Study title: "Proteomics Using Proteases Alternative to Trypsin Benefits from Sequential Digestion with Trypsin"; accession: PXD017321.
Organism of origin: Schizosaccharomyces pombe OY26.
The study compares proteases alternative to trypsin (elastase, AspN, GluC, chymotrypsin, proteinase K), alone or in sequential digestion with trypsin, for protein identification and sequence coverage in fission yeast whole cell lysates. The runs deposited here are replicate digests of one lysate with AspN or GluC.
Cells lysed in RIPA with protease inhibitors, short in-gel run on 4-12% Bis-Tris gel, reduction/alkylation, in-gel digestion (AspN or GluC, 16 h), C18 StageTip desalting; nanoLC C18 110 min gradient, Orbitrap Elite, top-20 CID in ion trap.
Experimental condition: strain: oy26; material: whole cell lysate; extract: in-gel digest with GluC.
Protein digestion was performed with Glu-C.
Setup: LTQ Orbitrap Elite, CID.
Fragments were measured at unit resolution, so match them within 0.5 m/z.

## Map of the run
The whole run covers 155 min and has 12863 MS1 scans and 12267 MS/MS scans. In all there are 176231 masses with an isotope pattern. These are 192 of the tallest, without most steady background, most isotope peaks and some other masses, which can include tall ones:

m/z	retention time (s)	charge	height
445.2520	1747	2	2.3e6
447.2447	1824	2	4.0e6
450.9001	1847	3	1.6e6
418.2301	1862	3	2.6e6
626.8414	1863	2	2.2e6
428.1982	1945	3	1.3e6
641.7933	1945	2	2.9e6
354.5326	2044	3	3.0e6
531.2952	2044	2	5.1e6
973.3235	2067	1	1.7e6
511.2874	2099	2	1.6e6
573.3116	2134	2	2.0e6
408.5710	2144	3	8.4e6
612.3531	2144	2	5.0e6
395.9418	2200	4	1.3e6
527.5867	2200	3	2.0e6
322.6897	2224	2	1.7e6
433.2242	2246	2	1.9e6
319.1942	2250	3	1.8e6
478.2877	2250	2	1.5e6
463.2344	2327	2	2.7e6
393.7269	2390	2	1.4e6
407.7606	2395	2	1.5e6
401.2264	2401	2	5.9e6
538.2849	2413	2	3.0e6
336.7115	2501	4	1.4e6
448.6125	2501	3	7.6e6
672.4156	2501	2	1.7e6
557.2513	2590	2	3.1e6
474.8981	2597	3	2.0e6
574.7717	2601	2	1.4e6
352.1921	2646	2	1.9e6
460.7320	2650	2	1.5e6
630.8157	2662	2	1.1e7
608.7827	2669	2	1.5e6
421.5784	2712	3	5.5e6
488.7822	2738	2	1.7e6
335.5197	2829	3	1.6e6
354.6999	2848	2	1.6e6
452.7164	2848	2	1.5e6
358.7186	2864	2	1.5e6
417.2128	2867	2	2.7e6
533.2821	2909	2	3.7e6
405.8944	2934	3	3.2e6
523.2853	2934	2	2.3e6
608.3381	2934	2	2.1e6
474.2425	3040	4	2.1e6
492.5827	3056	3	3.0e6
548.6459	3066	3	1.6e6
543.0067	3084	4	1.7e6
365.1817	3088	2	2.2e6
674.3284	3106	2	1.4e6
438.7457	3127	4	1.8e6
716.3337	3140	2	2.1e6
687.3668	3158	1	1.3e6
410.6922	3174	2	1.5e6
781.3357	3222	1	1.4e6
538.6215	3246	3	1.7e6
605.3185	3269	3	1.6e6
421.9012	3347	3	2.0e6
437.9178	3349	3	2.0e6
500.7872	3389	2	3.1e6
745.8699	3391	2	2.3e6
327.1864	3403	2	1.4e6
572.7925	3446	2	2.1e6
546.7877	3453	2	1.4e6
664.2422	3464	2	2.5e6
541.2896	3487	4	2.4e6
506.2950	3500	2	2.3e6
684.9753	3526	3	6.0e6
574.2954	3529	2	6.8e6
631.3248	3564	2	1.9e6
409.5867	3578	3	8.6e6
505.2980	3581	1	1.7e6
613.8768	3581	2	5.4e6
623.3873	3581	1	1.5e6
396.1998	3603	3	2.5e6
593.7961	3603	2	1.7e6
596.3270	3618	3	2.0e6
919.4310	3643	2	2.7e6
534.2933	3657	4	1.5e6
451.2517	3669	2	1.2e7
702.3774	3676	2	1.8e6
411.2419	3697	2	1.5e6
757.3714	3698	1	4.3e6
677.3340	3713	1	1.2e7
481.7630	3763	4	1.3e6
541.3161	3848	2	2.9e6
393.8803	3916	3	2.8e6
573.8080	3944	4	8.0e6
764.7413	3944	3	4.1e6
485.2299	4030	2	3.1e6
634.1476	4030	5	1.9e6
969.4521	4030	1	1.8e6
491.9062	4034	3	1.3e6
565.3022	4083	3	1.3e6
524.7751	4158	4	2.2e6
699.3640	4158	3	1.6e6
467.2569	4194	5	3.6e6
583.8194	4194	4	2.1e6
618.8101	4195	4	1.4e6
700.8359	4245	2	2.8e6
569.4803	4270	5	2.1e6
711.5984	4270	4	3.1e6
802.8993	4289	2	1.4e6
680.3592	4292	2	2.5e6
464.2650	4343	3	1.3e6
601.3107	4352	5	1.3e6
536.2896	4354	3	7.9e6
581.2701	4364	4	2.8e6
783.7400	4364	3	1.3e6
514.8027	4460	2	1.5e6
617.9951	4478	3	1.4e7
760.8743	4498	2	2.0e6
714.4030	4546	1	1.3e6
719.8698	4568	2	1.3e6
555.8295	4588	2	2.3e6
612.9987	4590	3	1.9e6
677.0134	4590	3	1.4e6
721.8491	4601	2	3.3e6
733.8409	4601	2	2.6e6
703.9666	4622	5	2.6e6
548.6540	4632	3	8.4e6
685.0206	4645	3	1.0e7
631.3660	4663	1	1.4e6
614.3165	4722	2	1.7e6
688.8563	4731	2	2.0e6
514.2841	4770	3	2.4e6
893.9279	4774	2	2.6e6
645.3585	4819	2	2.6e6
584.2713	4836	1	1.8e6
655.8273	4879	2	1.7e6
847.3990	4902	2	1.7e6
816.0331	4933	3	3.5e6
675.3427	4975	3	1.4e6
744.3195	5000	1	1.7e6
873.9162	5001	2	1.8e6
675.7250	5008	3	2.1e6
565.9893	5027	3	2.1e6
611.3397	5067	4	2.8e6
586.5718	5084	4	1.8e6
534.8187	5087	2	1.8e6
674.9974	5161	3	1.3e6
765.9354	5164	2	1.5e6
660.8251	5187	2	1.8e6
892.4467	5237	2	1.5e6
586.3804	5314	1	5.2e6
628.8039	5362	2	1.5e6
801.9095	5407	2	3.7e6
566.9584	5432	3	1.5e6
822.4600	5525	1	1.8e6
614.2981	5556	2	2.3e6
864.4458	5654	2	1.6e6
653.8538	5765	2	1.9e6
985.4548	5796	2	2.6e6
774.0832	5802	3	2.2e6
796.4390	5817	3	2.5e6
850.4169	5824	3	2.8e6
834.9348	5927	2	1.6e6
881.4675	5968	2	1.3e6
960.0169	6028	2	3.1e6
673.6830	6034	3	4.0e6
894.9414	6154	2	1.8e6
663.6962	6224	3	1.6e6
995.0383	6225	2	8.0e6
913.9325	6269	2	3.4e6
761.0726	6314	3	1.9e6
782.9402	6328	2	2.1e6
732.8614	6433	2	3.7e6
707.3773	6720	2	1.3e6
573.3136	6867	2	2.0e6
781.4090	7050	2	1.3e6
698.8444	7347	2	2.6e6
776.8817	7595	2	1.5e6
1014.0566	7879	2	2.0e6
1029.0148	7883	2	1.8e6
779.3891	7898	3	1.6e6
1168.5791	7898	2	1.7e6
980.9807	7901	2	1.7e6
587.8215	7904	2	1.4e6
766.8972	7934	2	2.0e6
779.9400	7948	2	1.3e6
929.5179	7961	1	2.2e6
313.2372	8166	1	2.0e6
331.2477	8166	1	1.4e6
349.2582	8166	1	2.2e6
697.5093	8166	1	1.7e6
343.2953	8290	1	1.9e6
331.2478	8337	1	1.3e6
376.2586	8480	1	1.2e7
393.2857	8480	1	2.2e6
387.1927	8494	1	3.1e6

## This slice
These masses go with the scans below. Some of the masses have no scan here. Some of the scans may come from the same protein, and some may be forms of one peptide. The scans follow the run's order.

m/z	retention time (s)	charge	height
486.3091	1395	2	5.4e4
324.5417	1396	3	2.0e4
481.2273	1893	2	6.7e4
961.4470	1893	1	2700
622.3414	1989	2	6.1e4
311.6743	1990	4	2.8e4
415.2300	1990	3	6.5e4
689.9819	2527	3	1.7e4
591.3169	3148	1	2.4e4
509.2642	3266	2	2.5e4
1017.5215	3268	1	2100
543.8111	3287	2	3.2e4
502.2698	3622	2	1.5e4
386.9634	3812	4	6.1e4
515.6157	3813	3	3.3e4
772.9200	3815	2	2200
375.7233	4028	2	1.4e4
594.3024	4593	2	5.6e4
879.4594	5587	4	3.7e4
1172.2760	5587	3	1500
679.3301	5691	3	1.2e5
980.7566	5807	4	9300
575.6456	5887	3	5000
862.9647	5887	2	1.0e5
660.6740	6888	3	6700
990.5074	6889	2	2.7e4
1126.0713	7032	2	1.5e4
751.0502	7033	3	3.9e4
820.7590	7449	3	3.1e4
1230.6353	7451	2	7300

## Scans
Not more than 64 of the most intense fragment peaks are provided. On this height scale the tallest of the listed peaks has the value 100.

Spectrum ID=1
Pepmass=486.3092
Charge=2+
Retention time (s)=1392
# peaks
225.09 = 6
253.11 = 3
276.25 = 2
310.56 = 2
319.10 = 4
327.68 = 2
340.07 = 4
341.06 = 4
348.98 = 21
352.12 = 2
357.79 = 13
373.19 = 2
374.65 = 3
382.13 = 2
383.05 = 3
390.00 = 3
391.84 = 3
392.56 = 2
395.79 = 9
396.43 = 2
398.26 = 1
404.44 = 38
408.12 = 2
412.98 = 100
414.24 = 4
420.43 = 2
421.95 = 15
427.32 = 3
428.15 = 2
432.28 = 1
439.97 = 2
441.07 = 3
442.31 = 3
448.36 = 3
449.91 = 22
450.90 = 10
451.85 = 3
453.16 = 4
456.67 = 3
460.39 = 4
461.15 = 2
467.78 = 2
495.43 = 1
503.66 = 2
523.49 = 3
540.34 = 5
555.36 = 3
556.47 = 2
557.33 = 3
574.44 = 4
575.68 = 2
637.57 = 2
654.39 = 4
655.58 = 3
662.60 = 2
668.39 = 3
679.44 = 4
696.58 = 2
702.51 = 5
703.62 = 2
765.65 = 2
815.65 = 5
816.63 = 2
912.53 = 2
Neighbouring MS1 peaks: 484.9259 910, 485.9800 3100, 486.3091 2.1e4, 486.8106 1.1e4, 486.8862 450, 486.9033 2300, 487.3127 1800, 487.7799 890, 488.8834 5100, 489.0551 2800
Assignment: RLKAARKE [high, 99%]
Peaks accounted for: b2-NH3 (253.11), y2 (276.25), b6²⁺ (348.98), b7²⁺ (412.98), b5-NH3 (523.49), b5 (540.34), y5-NH3 (557.33), y5 (574.44), b6-NH3 (679.44), b6 (696.58), y6 (702.51), y6 isotope (703.62), y7 (815.65), y7 isotope (816.63)

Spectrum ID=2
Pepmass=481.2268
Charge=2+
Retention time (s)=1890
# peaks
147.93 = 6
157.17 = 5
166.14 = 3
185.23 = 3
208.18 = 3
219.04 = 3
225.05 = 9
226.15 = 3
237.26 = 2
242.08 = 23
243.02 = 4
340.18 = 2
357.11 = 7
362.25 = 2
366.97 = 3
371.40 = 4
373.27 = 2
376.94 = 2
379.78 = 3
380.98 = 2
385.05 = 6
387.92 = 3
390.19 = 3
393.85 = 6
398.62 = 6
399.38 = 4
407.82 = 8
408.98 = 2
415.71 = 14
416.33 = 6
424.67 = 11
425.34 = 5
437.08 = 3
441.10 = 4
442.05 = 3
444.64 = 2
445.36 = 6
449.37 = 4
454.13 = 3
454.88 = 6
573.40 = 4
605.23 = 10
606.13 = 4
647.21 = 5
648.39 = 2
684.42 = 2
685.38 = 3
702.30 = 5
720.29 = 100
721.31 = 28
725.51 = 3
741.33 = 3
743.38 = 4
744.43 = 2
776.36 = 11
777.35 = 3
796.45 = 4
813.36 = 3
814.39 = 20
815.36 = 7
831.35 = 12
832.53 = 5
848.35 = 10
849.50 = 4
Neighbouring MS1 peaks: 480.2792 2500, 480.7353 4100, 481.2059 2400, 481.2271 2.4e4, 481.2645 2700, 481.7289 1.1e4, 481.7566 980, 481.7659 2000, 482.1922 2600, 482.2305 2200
Assignment: IQDEKEAE [high, 99%]
Peaks accounted for: y1 (147.93), y2 (219.04), b2-NH3 (225.05), b2 (242.08), b3-NH3 (340.18), b3 (357.11), b7²⁺ (407.82), y7-H2O²⁺ (415.71), y7²⁺ (424.67), y5 (605.23), y5 isotope (606.13), y6-H2O (702.30), y6 (720.29), y6 isotope (721.31), b6 (743.38), b6 isotope (744.43), b7 (814.39), b7 isotope (815.36), y7-NH3 (831.35), y7-NH3 isotope (832.53), y7 (848.35), y7 isotope (849.50)

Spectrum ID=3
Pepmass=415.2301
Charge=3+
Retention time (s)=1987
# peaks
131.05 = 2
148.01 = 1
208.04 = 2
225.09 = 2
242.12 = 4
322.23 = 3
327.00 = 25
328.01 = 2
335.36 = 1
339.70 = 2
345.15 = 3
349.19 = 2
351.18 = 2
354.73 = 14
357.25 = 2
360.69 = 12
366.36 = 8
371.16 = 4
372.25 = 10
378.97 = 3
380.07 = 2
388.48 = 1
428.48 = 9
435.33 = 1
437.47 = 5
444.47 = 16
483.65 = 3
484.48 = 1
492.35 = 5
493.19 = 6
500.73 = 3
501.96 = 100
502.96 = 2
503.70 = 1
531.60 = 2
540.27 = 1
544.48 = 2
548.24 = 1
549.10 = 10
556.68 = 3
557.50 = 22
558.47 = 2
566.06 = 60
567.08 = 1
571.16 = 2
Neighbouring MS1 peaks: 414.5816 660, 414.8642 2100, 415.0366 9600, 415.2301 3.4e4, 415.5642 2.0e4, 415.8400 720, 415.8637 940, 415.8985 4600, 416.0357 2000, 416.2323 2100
Assignment: LQDAKRRLDE [fairly high, 95%]
Peaks accounted for: b3 (357.25), b4 (428.48), y7²⁺ (444.47), y8²⁺ (501.96), b9²⁺ (549.10), y9²⁺ (566.06)

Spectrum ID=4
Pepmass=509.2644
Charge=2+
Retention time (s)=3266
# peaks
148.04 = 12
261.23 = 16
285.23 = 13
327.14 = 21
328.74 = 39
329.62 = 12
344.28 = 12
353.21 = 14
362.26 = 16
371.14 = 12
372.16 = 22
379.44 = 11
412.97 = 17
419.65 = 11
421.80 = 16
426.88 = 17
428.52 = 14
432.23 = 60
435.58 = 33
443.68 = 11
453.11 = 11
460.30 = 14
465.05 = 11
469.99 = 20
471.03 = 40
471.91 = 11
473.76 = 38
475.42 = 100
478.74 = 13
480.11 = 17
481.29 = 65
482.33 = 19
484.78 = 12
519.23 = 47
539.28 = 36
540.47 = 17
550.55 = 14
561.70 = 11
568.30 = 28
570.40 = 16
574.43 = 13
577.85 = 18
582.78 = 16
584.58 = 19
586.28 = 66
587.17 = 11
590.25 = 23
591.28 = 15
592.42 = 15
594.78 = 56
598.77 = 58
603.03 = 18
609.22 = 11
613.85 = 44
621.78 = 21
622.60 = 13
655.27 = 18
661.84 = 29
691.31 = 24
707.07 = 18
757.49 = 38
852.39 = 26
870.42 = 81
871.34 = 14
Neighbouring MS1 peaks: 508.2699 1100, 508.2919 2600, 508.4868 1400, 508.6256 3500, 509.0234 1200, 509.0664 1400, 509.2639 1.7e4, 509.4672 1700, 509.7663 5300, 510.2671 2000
Assignment: VVQTASGNIE [high, 99%]
Peaks accounted for: y1 (148.04), y2 (261.23), b3 (327.14), y4 (432.23), b5-H2O (481.29), b5-H2O isotope (482.33), y5 (519.23), b6-H2O (568.30), b6 (586.28), b6 isotope (587.17), y6 (590.25), y7 (691.31), b8 (757.49), b9-H2O (852.39), b9 (870.42), b9 isotope (871.34)

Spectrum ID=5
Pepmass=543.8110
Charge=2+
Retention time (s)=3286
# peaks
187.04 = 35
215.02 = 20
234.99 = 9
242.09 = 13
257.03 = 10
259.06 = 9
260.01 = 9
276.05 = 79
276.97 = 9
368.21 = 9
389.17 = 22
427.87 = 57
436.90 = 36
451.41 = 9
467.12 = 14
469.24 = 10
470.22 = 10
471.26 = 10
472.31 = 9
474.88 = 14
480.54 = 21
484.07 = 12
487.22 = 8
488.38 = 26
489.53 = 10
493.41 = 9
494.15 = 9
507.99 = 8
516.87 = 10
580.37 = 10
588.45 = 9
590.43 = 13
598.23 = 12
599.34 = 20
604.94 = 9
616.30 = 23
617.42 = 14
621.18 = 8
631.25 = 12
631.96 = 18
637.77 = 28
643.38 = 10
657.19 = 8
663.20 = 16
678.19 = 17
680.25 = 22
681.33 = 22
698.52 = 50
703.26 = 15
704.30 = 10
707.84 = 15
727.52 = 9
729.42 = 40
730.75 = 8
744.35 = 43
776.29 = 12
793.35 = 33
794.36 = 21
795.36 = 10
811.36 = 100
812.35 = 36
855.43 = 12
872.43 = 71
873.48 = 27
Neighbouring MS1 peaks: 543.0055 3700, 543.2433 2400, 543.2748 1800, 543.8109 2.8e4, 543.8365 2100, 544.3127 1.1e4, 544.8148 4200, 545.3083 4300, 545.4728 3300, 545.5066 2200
Assignment: TLQQQVIKE [high, 99%]
Peaks accounted for: a2 (187.04), b2 (215.02), y2-NH3 (259.06), y2 (276.05), y3 (389.17), y7²⁺ (436.90), b4 or y4-NH3 (471.26), y4 (488.38), y4 isotope (489.53), y8²⁺ (493.41), b5 (599.34), y5 (616.30), b6-NH3 (681.33), y6 (744.35), b7-H2O (793.35), b7 (811.36), b7 isotope (812.35), y7-NH3 (855.43), y7 (872.43), y7 isotope (873.48)

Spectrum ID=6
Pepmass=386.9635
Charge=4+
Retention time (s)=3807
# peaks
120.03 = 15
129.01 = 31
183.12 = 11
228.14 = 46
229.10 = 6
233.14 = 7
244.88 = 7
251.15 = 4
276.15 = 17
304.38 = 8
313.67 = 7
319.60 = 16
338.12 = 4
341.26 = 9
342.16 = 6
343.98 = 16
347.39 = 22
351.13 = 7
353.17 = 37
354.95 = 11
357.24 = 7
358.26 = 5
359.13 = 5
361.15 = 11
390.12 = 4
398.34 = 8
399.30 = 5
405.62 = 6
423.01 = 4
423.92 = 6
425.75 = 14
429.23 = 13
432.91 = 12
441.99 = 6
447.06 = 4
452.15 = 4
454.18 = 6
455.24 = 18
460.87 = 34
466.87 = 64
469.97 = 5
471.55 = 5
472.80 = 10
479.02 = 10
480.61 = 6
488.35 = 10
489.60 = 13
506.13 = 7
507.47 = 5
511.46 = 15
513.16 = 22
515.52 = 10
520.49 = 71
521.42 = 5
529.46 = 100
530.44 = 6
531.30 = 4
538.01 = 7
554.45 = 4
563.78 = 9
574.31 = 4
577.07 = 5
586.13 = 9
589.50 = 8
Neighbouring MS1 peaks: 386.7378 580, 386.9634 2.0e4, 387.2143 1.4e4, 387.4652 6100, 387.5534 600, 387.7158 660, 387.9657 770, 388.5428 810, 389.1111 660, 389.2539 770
Assignment: FLHSDKIDTIVKE [high, 99%]
Peaks accounted for: F immonium (120.03), a2 (233.14), y2 (276.15), y6²⁺ or b9³⁺ (353.17), y3-H2O (357.24), b3 (398.34), y11³⁺ (429.23), y12³⁺ or b12³⁺ (466.87), b8²⁺ (479.02), y4 (488.35), b9-H2O²⁺ (520.49), b9²⁺ (529.46), b10²⁺ (586.13), y5 (589.50)

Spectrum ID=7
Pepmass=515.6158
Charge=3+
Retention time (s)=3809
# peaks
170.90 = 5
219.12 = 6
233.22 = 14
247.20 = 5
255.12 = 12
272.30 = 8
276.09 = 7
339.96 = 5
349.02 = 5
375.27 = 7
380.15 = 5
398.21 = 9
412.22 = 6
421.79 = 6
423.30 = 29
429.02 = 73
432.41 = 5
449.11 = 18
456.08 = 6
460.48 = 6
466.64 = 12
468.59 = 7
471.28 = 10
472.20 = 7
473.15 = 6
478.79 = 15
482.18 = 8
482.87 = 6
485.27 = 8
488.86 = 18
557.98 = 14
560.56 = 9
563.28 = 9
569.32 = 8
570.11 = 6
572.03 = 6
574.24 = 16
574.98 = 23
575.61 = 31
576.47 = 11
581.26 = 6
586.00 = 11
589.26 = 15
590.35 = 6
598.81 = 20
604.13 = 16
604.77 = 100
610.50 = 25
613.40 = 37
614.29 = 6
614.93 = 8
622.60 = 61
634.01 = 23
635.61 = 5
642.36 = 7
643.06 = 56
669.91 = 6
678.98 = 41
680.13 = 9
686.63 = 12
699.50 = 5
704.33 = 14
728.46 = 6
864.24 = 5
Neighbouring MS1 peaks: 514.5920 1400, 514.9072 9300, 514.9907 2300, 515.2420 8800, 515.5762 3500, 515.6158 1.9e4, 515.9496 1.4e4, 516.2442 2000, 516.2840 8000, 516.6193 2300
The same neutral mass as scan 6, at another charge and at about the same time. Shared peaks include scan 6's b3, b8²⁺, b10²⁺, y2, y5 and y11³⁺.
Assignment: FLHSDKIDTIVKE [high, 99%]
Peaks accounted for: a2 (233.22), y2 (276.09), y3 (375.27), b3-H2O (380.15), b3 (398.21), y11³⁺ (429.02), y12³⁺ or b12³⁺ (466.64), y4-NH3 (471.28), b8²⁺ (478.79), b4 (485.27), y10²⁺ (574.24), b10²⁺ (586.00), y5 (589.26), y5 isotope (590.35), y11-H2O²⁺ (634.01), b11²⁺ (635.61), y11²⁺ (643.06), y6 (704.33), b6 (728.46)

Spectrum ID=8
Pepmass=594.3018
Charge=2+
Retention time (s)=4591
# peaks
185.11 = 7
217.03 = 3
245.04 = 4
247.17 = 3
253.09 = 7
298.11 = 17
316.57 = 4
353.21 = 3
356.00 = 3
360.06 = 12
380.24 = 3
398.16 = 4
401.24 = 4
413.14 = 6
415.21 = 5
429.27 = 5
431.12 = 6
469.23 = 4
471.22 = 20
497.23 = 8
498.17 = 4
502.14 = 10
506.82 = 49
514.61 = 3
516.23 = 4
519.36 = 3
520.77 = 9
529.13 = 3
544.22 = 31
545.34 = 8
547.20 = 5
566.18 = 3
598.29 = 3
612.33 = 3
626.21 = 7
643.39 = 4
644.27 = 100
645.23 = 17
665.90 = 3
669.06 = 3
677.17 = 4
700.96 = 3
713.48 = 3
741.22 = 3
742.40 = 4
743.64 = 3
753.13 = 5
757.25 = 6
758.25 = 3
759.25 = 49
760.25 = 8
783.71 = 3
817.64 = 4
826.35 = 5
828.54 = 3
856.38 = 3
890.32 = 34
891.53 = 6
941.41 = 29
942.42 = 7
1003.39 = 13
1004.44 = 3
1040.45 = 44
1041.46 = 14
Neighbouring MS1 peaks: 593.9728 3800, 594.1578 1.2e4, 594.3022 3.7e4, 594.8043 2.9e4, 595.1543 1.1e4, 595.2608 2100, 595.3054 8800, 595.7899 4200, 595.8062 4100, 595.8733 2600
Assignment: LAIMDPGKDVE [high, 99%]
Peaks accounted for: b2 (185.11), y2 (247.17), b3 (298.11), a4 (401.24), b4 (429.27), b9²⁺ (471.22), y9²⁺ (502.14), a5 (516.23), b10²⁺ (520.77), b5 (544.22), b5 isotope (545.34), y5 (547.20), y6-H2O (626.21), y6 (644.27), y6 isotope (645.23), y7-H2O (741.22), y7 (759.25), y7 isotope (760.25), b8 (826.35), y8 (890.32), b9 (941.41), b9 isotope (942.42), y9 (1003.39), y9 isotope (1004.44), b10 (1040.45), b10 isotope (1041.46)

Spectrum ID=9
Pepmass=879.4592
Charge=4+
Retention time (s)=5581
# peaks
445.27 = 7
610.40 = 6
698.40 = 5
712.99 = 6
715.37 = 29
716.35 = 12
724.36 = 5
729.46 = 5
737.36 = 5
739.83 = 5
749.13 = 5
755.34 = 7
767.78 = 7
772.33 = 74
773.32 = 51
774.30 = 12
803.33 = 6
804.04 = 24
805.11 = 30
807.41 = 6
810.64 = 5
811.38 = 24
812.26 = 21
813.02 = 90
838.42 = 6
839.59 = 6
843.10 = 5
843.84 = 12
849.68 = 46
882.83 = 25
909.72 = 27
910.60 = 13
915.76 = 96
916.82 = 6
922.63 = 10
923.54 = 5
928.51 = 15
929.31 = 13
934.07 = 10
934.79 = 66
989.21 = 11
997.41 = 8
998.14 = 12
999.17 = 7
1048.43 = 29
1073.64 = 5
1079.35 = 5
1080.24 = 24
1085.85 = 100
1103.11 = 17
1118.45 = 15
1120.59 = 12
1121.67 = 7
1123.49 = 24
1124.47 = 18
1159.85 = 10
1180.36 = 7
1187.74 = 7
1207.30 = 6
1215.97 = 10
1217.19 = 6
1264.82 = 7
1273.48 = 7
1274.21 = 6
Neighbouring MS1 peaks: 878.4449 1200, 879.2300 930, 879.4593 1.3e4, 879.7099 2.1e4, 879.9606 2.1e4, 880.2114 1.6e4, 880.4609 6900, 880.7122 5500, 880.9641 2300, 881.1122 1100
Assignment: QQKRKADAEAIANAQPGSEPLLIDVVGPDQINE [fairly high, 90%]
Peaks accounted for: y6-NH3 (698.40), b13²⁺ (712.99), y6 (715.37), y6 isotope (716.35), y7-NH3 (755.34), y7 (772.33), b7-NH3 (838.42), b19²⁺ (997.41), b32³⁺ (1123.49), b23²⁺ (1215.97), b24²⁺ (1273.48)

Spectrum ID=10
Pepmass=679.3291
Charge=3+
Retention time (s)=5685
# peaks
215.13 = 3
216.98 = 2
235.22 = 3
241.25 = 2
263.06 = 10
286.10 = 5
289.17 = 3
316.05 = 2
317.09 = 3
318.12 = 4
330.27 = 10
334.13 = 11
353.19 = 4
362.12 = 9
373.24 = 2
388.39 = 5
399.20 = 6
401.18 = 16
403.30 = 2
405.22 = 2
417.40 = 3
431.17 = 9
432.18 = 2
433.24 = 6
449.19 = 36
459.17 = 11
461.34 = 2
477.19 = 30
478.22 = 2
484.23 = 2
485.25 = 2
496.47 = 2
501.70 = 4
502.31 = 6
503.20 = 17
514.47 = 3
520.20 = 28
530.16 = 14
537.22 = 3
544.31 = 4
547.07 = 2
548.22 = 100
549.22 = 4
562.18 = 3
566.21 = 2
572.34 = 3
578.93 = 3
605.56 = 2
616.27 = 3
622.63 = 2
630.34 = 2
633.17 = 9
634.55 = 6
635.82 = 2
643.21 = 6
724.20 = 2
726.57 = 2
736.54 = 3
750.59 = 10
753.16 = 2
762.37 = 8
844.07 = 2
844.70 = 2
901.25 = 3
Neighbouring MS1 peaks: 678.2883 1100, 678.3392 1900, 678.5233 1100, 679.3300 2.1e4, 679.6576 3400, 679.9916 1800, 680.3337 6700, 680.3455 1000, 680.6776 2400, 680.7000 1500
Assignment: unassigned

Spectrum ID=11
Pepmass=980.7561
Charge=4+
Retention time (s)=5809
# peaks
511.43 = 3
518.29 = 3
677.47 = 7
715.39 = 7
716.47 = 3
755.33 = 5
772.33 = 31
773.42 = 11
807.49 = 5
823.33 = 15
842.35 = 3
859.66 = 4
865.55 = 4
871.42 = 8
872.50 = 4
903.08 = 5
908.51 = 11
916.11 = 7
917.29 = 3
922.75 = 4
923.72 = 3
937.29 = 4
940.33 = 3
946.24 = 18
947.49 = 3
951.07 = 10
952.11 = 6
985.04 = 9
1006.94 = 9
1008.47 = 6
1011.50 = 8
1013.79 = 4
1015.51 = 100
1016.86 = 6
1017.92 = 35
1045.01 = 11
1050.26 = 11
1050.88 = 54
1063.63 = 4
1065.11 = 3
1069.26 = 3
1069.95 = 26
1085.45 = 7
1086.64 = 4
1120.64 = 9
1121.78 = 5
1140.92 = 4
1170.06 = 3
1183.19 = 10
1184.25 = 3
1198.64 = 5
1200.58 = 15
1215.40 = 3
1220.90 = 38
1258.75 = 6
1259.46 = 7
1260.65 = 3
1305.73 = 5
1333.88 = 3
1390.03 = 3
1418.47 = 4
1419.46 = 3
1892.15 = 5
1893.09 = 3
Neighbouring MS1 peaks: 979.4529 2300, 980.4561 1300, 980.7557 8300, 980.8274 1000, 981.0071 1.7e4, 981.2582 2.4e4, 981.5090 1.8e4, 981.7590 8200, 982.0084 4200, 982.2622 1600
Compared with scan 9, the neutral mass is about 405.19 Da heavier. The peaks in common include that scan's y6 and y7. Shifted by that mass, divided by the ion's charge: that scan's b23²⁺ to 1418.47 (b26²⁺ here).
Assignment: YLEQQKRKADAEAIANAQPGSEPLLIDVVGPDQINE [fairly high, 90%]
Peaks accounted for: y6 (715.39), y6 isotope (716.47), y7-NH3 (755.33), y7 (772.33), y7 isotope (773.42), b14²⁺ (823.33), y8 (871.42), y8 isotope (872.50), b25³⁺ (908.51), b26³⁺ (946.24), b17²⁺ (951.07), b28-H2O³⁺ or b28-NH3³⁺ (1011.50), b18²⁺ (1015.51), b29³⁺ (1050.26), b19²⁺ (1063.63), y10 (1085.45), y10 isotope (1086.64), y11 (1198.64), b22²⁺ (1200.58), b26²⁺ (1418.47)

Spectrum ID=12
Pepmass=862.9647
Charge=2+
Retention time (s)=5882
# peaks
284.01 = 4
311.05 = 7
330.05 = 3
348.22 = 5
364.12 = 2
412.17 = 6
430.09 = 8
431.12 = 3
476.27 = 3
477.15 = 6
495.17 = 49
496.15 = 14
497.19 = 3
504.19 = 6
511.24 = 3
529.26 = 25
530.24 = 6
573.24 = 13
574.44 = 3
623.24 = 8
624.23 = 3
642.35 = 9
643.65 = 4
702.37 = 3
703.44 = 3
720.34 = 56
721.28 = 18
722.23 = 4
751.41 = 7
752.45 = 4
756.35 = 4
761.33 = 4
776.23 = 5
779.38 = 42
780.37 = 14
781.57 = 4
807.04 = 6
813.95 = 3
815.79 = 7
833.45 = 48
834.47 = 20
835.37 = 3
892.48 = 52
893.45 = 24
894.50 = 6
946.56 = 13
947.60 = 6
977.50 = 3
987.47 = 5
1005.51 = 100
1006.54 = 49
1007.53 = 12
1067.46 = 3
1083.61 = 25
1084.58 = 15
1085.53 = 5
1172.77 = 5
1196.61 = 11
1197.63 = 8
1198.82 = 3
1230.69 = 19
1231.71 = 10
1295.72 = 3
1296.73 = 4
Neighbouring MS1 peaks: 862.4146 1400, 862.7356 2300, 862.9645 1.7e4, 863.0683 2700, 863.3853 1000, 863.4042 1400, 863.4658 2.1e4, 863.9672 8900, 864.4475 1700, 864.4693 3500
Assignment: (ac)-ATSQVLHILPKPSYE [high, 99%]
Peaks accounted for: b3-H2O (284.01), y2 (311.05), b4-H2O (412.17), b4 (430.09), b4 isotope (431.12), y4-H2O (477.15), y4 (495.17), y4 isotope (496.15), b5-H2O (511.24), b5 (529.26), b5 isotope (530.24), y5 (623.24), b6 (642.35), y6-H2O (702.37), y6 (720.34), y6 isotope (721.28), a7 (751.41), b7-H2O (761.33), b7 (779.38), b7 isotope (780.37), y7 (833.45), y7 isotope (834.47), b8 (892.48), b8 isotope (893.45), y8 (946.56), y8 isotope (947.60), b9-H2O (987.47), b9 (1005.51), b9 isotope (1006.54), y9 (1083.61), y10 (1196.61), y10 isotope (1197.63), b11 (1230.69), b11 isotope (1231.71), y11 (1295.72)

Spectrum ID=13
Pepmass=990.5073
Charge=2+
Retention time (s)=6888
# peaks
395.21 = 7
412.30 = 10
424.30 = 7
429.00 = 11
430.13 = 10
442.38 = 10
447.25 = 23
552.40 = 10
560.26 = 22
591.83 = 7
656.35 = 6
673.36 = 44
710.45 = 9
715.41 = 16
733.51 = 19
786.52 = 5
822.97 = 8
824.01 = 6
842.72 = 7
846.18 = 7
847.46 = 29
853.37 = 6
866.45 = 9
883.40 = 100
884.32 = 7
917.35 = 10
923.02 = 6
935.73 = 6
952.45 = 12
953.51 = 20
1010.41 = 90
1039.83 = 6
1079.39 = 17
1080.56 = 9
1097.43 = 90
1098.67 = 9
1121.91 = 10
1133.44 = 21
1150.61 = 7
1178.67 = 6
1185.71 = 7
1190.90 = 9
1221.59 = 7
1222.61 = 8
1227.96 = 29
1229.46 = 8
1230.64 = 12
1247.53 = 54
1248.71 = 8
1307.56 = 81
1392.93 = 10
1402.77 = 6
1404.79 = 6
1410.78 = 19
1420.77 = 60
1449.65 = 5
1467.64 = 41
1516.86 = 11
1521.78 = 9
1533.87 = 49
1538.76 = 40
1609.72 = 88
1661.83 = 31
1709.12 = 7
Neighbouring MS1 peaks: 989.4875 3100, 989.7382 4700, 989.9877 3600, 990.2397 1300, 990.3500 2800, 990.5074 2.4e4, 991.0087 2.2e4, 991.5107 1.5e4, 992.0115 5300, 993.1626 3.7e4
Assignment: SAIVAAGYNYSPILLQGNE [high, 99%]
Peaks accounted for: b5-H2O (424.30), y4-H2O (429.00), b5 (442.38), y4 (447.25), b7-H2O (552.40), y5 (560.26), y6-NH3 (656.35), y6 (673.36), b8-H2O (715.41), b8 (733.51), y7 (786.52), b9 (847.46), y8-NH3 (866.45), y8 (883.40), y8 isotope (884.32), y9-H2O (952.45), y9-NH3 (953.51), b10 (1010.41), b11-H2O (1079.39), b11 (1097.43), y10 (1133.44), y11-H2O (1229.46), y11-NH3 (1230.64), y11 (1247.53), y11 isotope (1248.71), b13 (1307.56), b14-H2O (1402.77), y12 (1410.78), b14 (1420.77), y13-H2O (1449.65), y13 (1467.64), b15-NH3 (1516.86), y14-NH3 (1521.78), b15 (1533.87), y14 (1538.76), y15 (1609.72), b16 (1661.83)

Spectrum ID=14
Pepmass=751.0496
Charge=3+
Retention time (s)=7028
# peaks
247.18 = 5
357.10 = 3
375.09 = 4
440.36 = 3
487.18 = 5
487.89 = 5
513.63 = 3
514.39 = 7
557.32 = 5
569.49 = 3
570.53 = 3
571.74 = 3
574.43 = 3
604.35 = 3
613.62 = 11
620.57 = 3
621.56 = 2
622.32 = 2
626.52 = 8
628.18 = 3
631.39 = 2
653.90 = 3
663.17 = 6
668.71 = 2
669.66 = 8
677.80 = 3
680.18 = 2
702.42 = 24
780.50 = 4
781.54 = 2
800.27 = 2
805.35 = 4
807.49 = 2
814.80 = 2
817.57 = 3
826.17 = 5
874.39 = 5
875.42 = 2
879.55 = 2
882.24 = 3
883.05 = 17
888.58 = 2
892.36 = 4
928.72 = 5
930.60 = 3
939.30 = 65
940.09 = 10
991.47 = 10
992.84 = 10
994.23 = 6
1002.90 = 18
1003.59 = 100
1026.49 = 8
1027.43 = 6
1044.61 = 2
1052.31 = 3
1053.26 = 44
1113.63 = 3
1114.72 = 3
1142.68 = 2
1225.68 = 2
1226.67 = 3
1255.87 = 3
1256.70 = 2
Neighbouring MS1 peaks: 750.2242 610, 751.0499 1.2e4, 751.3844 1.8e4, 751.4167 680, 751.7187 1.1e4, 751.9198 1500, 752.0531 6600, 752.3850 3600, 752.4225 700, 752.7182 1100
Assignment: (ac)-SGYDRALSVFSPDGRLLQVE [high, 99%]
Peaks accounted for: y2 (247.18), y3-H2O (357.10), y3 (375.09), y10²⁺ (557.32), b11²⁺ (613.62), y14²⁺ (780.50), b7 (805.35), b8-H2O (874.39), b8 (892.36), b17²⁺ (939.30), b9 (991.47), b18²⁺ (1002.90), y9 (1026.49), y9 isotope (1027.43), y10 (1113.63), b11 (1225.68)

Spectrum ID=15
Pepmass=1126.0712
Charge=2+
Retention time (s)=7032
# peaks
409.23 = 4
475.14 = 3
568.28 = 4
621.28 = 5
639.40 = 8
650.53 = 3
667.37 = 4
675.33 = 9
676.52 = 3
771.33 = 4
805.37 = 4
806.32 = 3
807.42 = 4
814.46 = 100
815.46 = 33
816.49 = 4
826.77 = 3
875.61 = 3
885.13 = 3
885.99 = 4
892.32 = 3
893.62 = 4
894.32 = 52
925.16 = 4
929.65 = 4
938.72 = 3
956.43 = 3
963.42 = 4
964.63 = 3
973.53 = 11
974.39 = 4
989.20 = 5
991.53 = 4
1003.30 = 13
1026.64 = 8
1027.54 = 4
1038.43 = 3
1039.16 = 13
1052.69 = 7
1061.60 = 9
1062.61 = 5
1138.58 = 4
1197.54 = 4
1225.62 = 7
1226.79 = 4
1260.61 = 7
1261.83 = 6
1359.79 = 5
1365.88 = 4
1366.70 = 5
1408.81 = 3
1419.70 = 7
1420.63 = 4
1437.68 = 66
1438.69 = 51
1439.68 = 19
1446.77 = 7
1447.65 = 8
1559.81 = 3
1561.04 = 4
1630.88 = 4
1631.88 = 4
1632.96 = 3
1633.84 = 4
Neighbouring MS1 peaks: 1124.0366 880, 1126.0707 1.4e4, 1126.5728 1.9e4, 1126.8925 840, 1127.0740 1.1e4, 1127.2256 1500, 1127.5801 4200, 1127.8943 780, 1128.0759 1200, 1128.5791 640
The same neutral mass as scan 14, in a different charge state and at about the same time. Recurring here: scan 14's b7, b8, b9, b11, b18²⁺ and y9.
Assignment: (ac)-SGYDRALSVFSPDGRLLQVE [high, 99%]
Peaks accounted for: b5 (621.28), b6-NH3 (675.33), b6-NH3 isotope (676.52), b7 (805.37), b7 isotope (806.32), y7 (814.46), y7 isotope (815.46), b8 (892.32), y16²⁺ (894.32), y8 (929.65), a9 (963.42), b9-H2O (973.53), b9 (991.53), b18²⁺ (1003.30), y9 (1026.64), y9 isotope (1027.54), y19²⁺ (1061.60), b10 (1138.58), b11 (1225.62), b11 isotope (1226.79), y11 (1260.61), y12 (1359.79), b13-H2O (1419.70), b13 (1437.68), b13 isotope (1438.69), y13 (1446.77), y13 isotope (1447.65), y14 (1559.81), y15 (1630.88), y15 isotope (1631.88), b15-NH3 (1633.84)

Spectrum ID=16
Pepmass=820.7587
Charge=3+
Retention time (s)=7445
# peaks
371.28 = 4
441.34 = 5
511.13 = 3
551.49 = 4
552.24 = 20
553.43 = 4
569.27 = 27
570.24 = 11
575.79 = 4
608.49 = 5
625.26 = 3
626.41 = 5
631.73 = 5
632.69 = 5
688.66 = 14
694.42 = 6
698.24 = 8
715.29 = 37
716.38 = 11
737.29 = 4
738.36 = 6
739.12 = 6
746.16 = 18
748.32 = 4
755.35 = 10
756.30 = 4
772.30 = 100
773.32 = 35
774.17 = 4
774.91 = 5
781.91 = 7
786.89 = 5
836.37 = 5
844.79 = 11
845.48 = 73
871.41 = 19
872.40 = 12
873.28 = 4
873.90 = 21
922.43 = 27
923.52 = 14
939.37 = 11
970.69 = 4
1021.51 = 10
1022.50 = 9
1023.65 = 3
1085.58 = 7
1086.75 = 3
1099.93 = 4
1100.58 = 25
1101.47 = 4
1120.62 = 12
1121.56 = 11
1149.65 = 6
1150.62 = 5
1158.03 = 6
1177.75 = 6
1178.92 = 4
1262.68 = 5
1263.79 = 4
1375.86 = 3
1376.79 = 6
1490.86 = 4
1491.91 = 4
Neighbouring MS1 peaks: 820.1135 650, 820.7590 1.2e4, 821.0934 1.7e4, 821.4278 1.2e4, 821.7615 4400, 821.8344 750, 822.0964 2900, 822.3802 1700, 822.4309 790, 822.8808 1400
Compared with scan 9, this peptide measures about 1054.55 Da lighter. The peaks in common include that scan's y6 and y7. Shifted by that mass, divided by the ion's charge: that scan's b23²⁺ to 688.66 (b14²⁺ here), b24²⁺ to 746.16 (b15²⁺ here).
Assignment: AIANAQPGSEPLLIDVVGPDQINE [fairly high, 90%]
Peaks accounted for: b5 (441.34), b6-NH3 (552.24), b6-NH3 isotope (553.43), b6 (569.27), b6 isotope (570.24), b13²⁺ (631.73), b14²⁺ (688.66), y6-NH3 (698.24), y6 (715.29), y6 isotope (716.38), b15²⁺ (746.16), y7-NH3 (755.35), y7-NH3 isotope (756.30), y7 (772.30), y7 isotope (773.32), b17²⁺ (844.79), y8 (871.41), y8 isotope (872.40), b18²⁺ (873.90), b10-NH3 or b19²⁺ (922.43), b10 (939.37), y10 (1085.58), y10 isotope (1086.75), b22²⁺ (1100.58), b12 (1149.65), b12 isotope (1150.62), b13 (1262.68), b13 isotope (1263.79), b14 (1375.86), b15 (1490.86), b15 isotope (1491.91)

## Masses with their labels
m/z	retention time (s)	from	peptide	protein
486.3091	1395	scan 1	RLKAARKE	hsp104
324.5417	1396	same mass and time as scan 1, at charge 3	RLKAARKE	hsp104
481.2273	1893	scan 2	IQDEKEAE	pre6
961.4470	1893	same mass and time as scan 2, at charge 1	IQDEKEAE	pre6
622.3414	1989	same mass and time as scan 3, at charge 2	LQDAKRRLDE	hsp104
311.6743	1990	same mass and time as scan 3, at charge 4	LQDAKRRLDE	hsp104
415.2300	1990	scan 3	LQDAKRRLDE	hsp104
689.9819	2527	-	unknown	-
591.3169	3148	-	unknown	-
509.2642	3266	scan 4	VVQTASGNIE	pre6
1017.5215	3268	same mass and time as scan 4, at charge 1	VVQTASGNIE	pre6
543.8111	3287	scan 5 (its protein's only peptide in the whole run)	TLQQQVIKE	ino80 (rests on one peptide)
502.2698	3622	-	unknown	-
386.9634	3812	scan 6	FLHSDKIDTIVKE	pre6
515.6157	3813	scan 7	FLHSDKIDTIVKE	pre6
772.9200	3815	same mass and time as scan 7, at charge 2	FLHSDKIDTIVKE	pre6
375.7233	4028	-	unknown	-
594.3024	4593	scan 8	LAIMDPGKDVE	pre6
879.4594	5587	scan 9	QQKRKADAEAIANAQPGSEPLLIDVVGPDQINE	hsp104
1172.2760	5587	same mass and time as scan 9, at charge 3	QQKRKADAEAIANAQPGSEPLLIDVVGPDQINE	hsp104
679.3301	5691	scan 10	unknown	-
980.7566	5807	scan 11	YLEQQKRKADAEAIANAQPGSEPLLIDVVGPDQINE	hsp104
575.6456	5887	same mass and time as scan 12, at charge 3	(ac)-ATSQVLHILPKPSYE	arc1
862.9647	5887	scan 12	(ac)-ATSQVLHILPKPSYE	arc1
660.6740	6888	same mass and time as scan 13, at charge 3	SAIVAAGYNYSPILLQGNE	arc1
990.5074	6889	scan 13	SAIVAAGYNYSPILLQGNE	arc1
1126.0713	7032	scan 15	(ac)-SGYDRALSVFSPDGRLLQVE	pre6
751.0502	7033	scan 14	(ac)-SGYDRALSVFSPDGRLLQVE	pre6
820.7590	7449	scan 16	AIANAQPGSEPLLIDVVGPDQINE	hsp104
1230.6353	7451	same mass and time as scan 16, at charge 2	AIANAQPGSEPLLIDVVGPDQINE	hsp104

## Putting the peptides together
- Scans 1, 3, 9, 11 and 16: 5 peptides of Heat shock protein 104 (hsp104, O94641). These scans cover residues 444-451, 476-485 and 519-554 of its 905 residues.
- Scans 2, 4, 6, 7, 8, 14 and 15: 5 peptides of Probable proteasome subunit alpha type-4 (pre6, Q10329). These scans cover residues 2-21 and 198-239 of its 259 residues.
- Scans 12 and 13: 2 peptides of Actin-related protein 2/3 complex subunit 1 (arc1, P78774). These scans cover residues 2-16 and 263-281 of its 377 residues.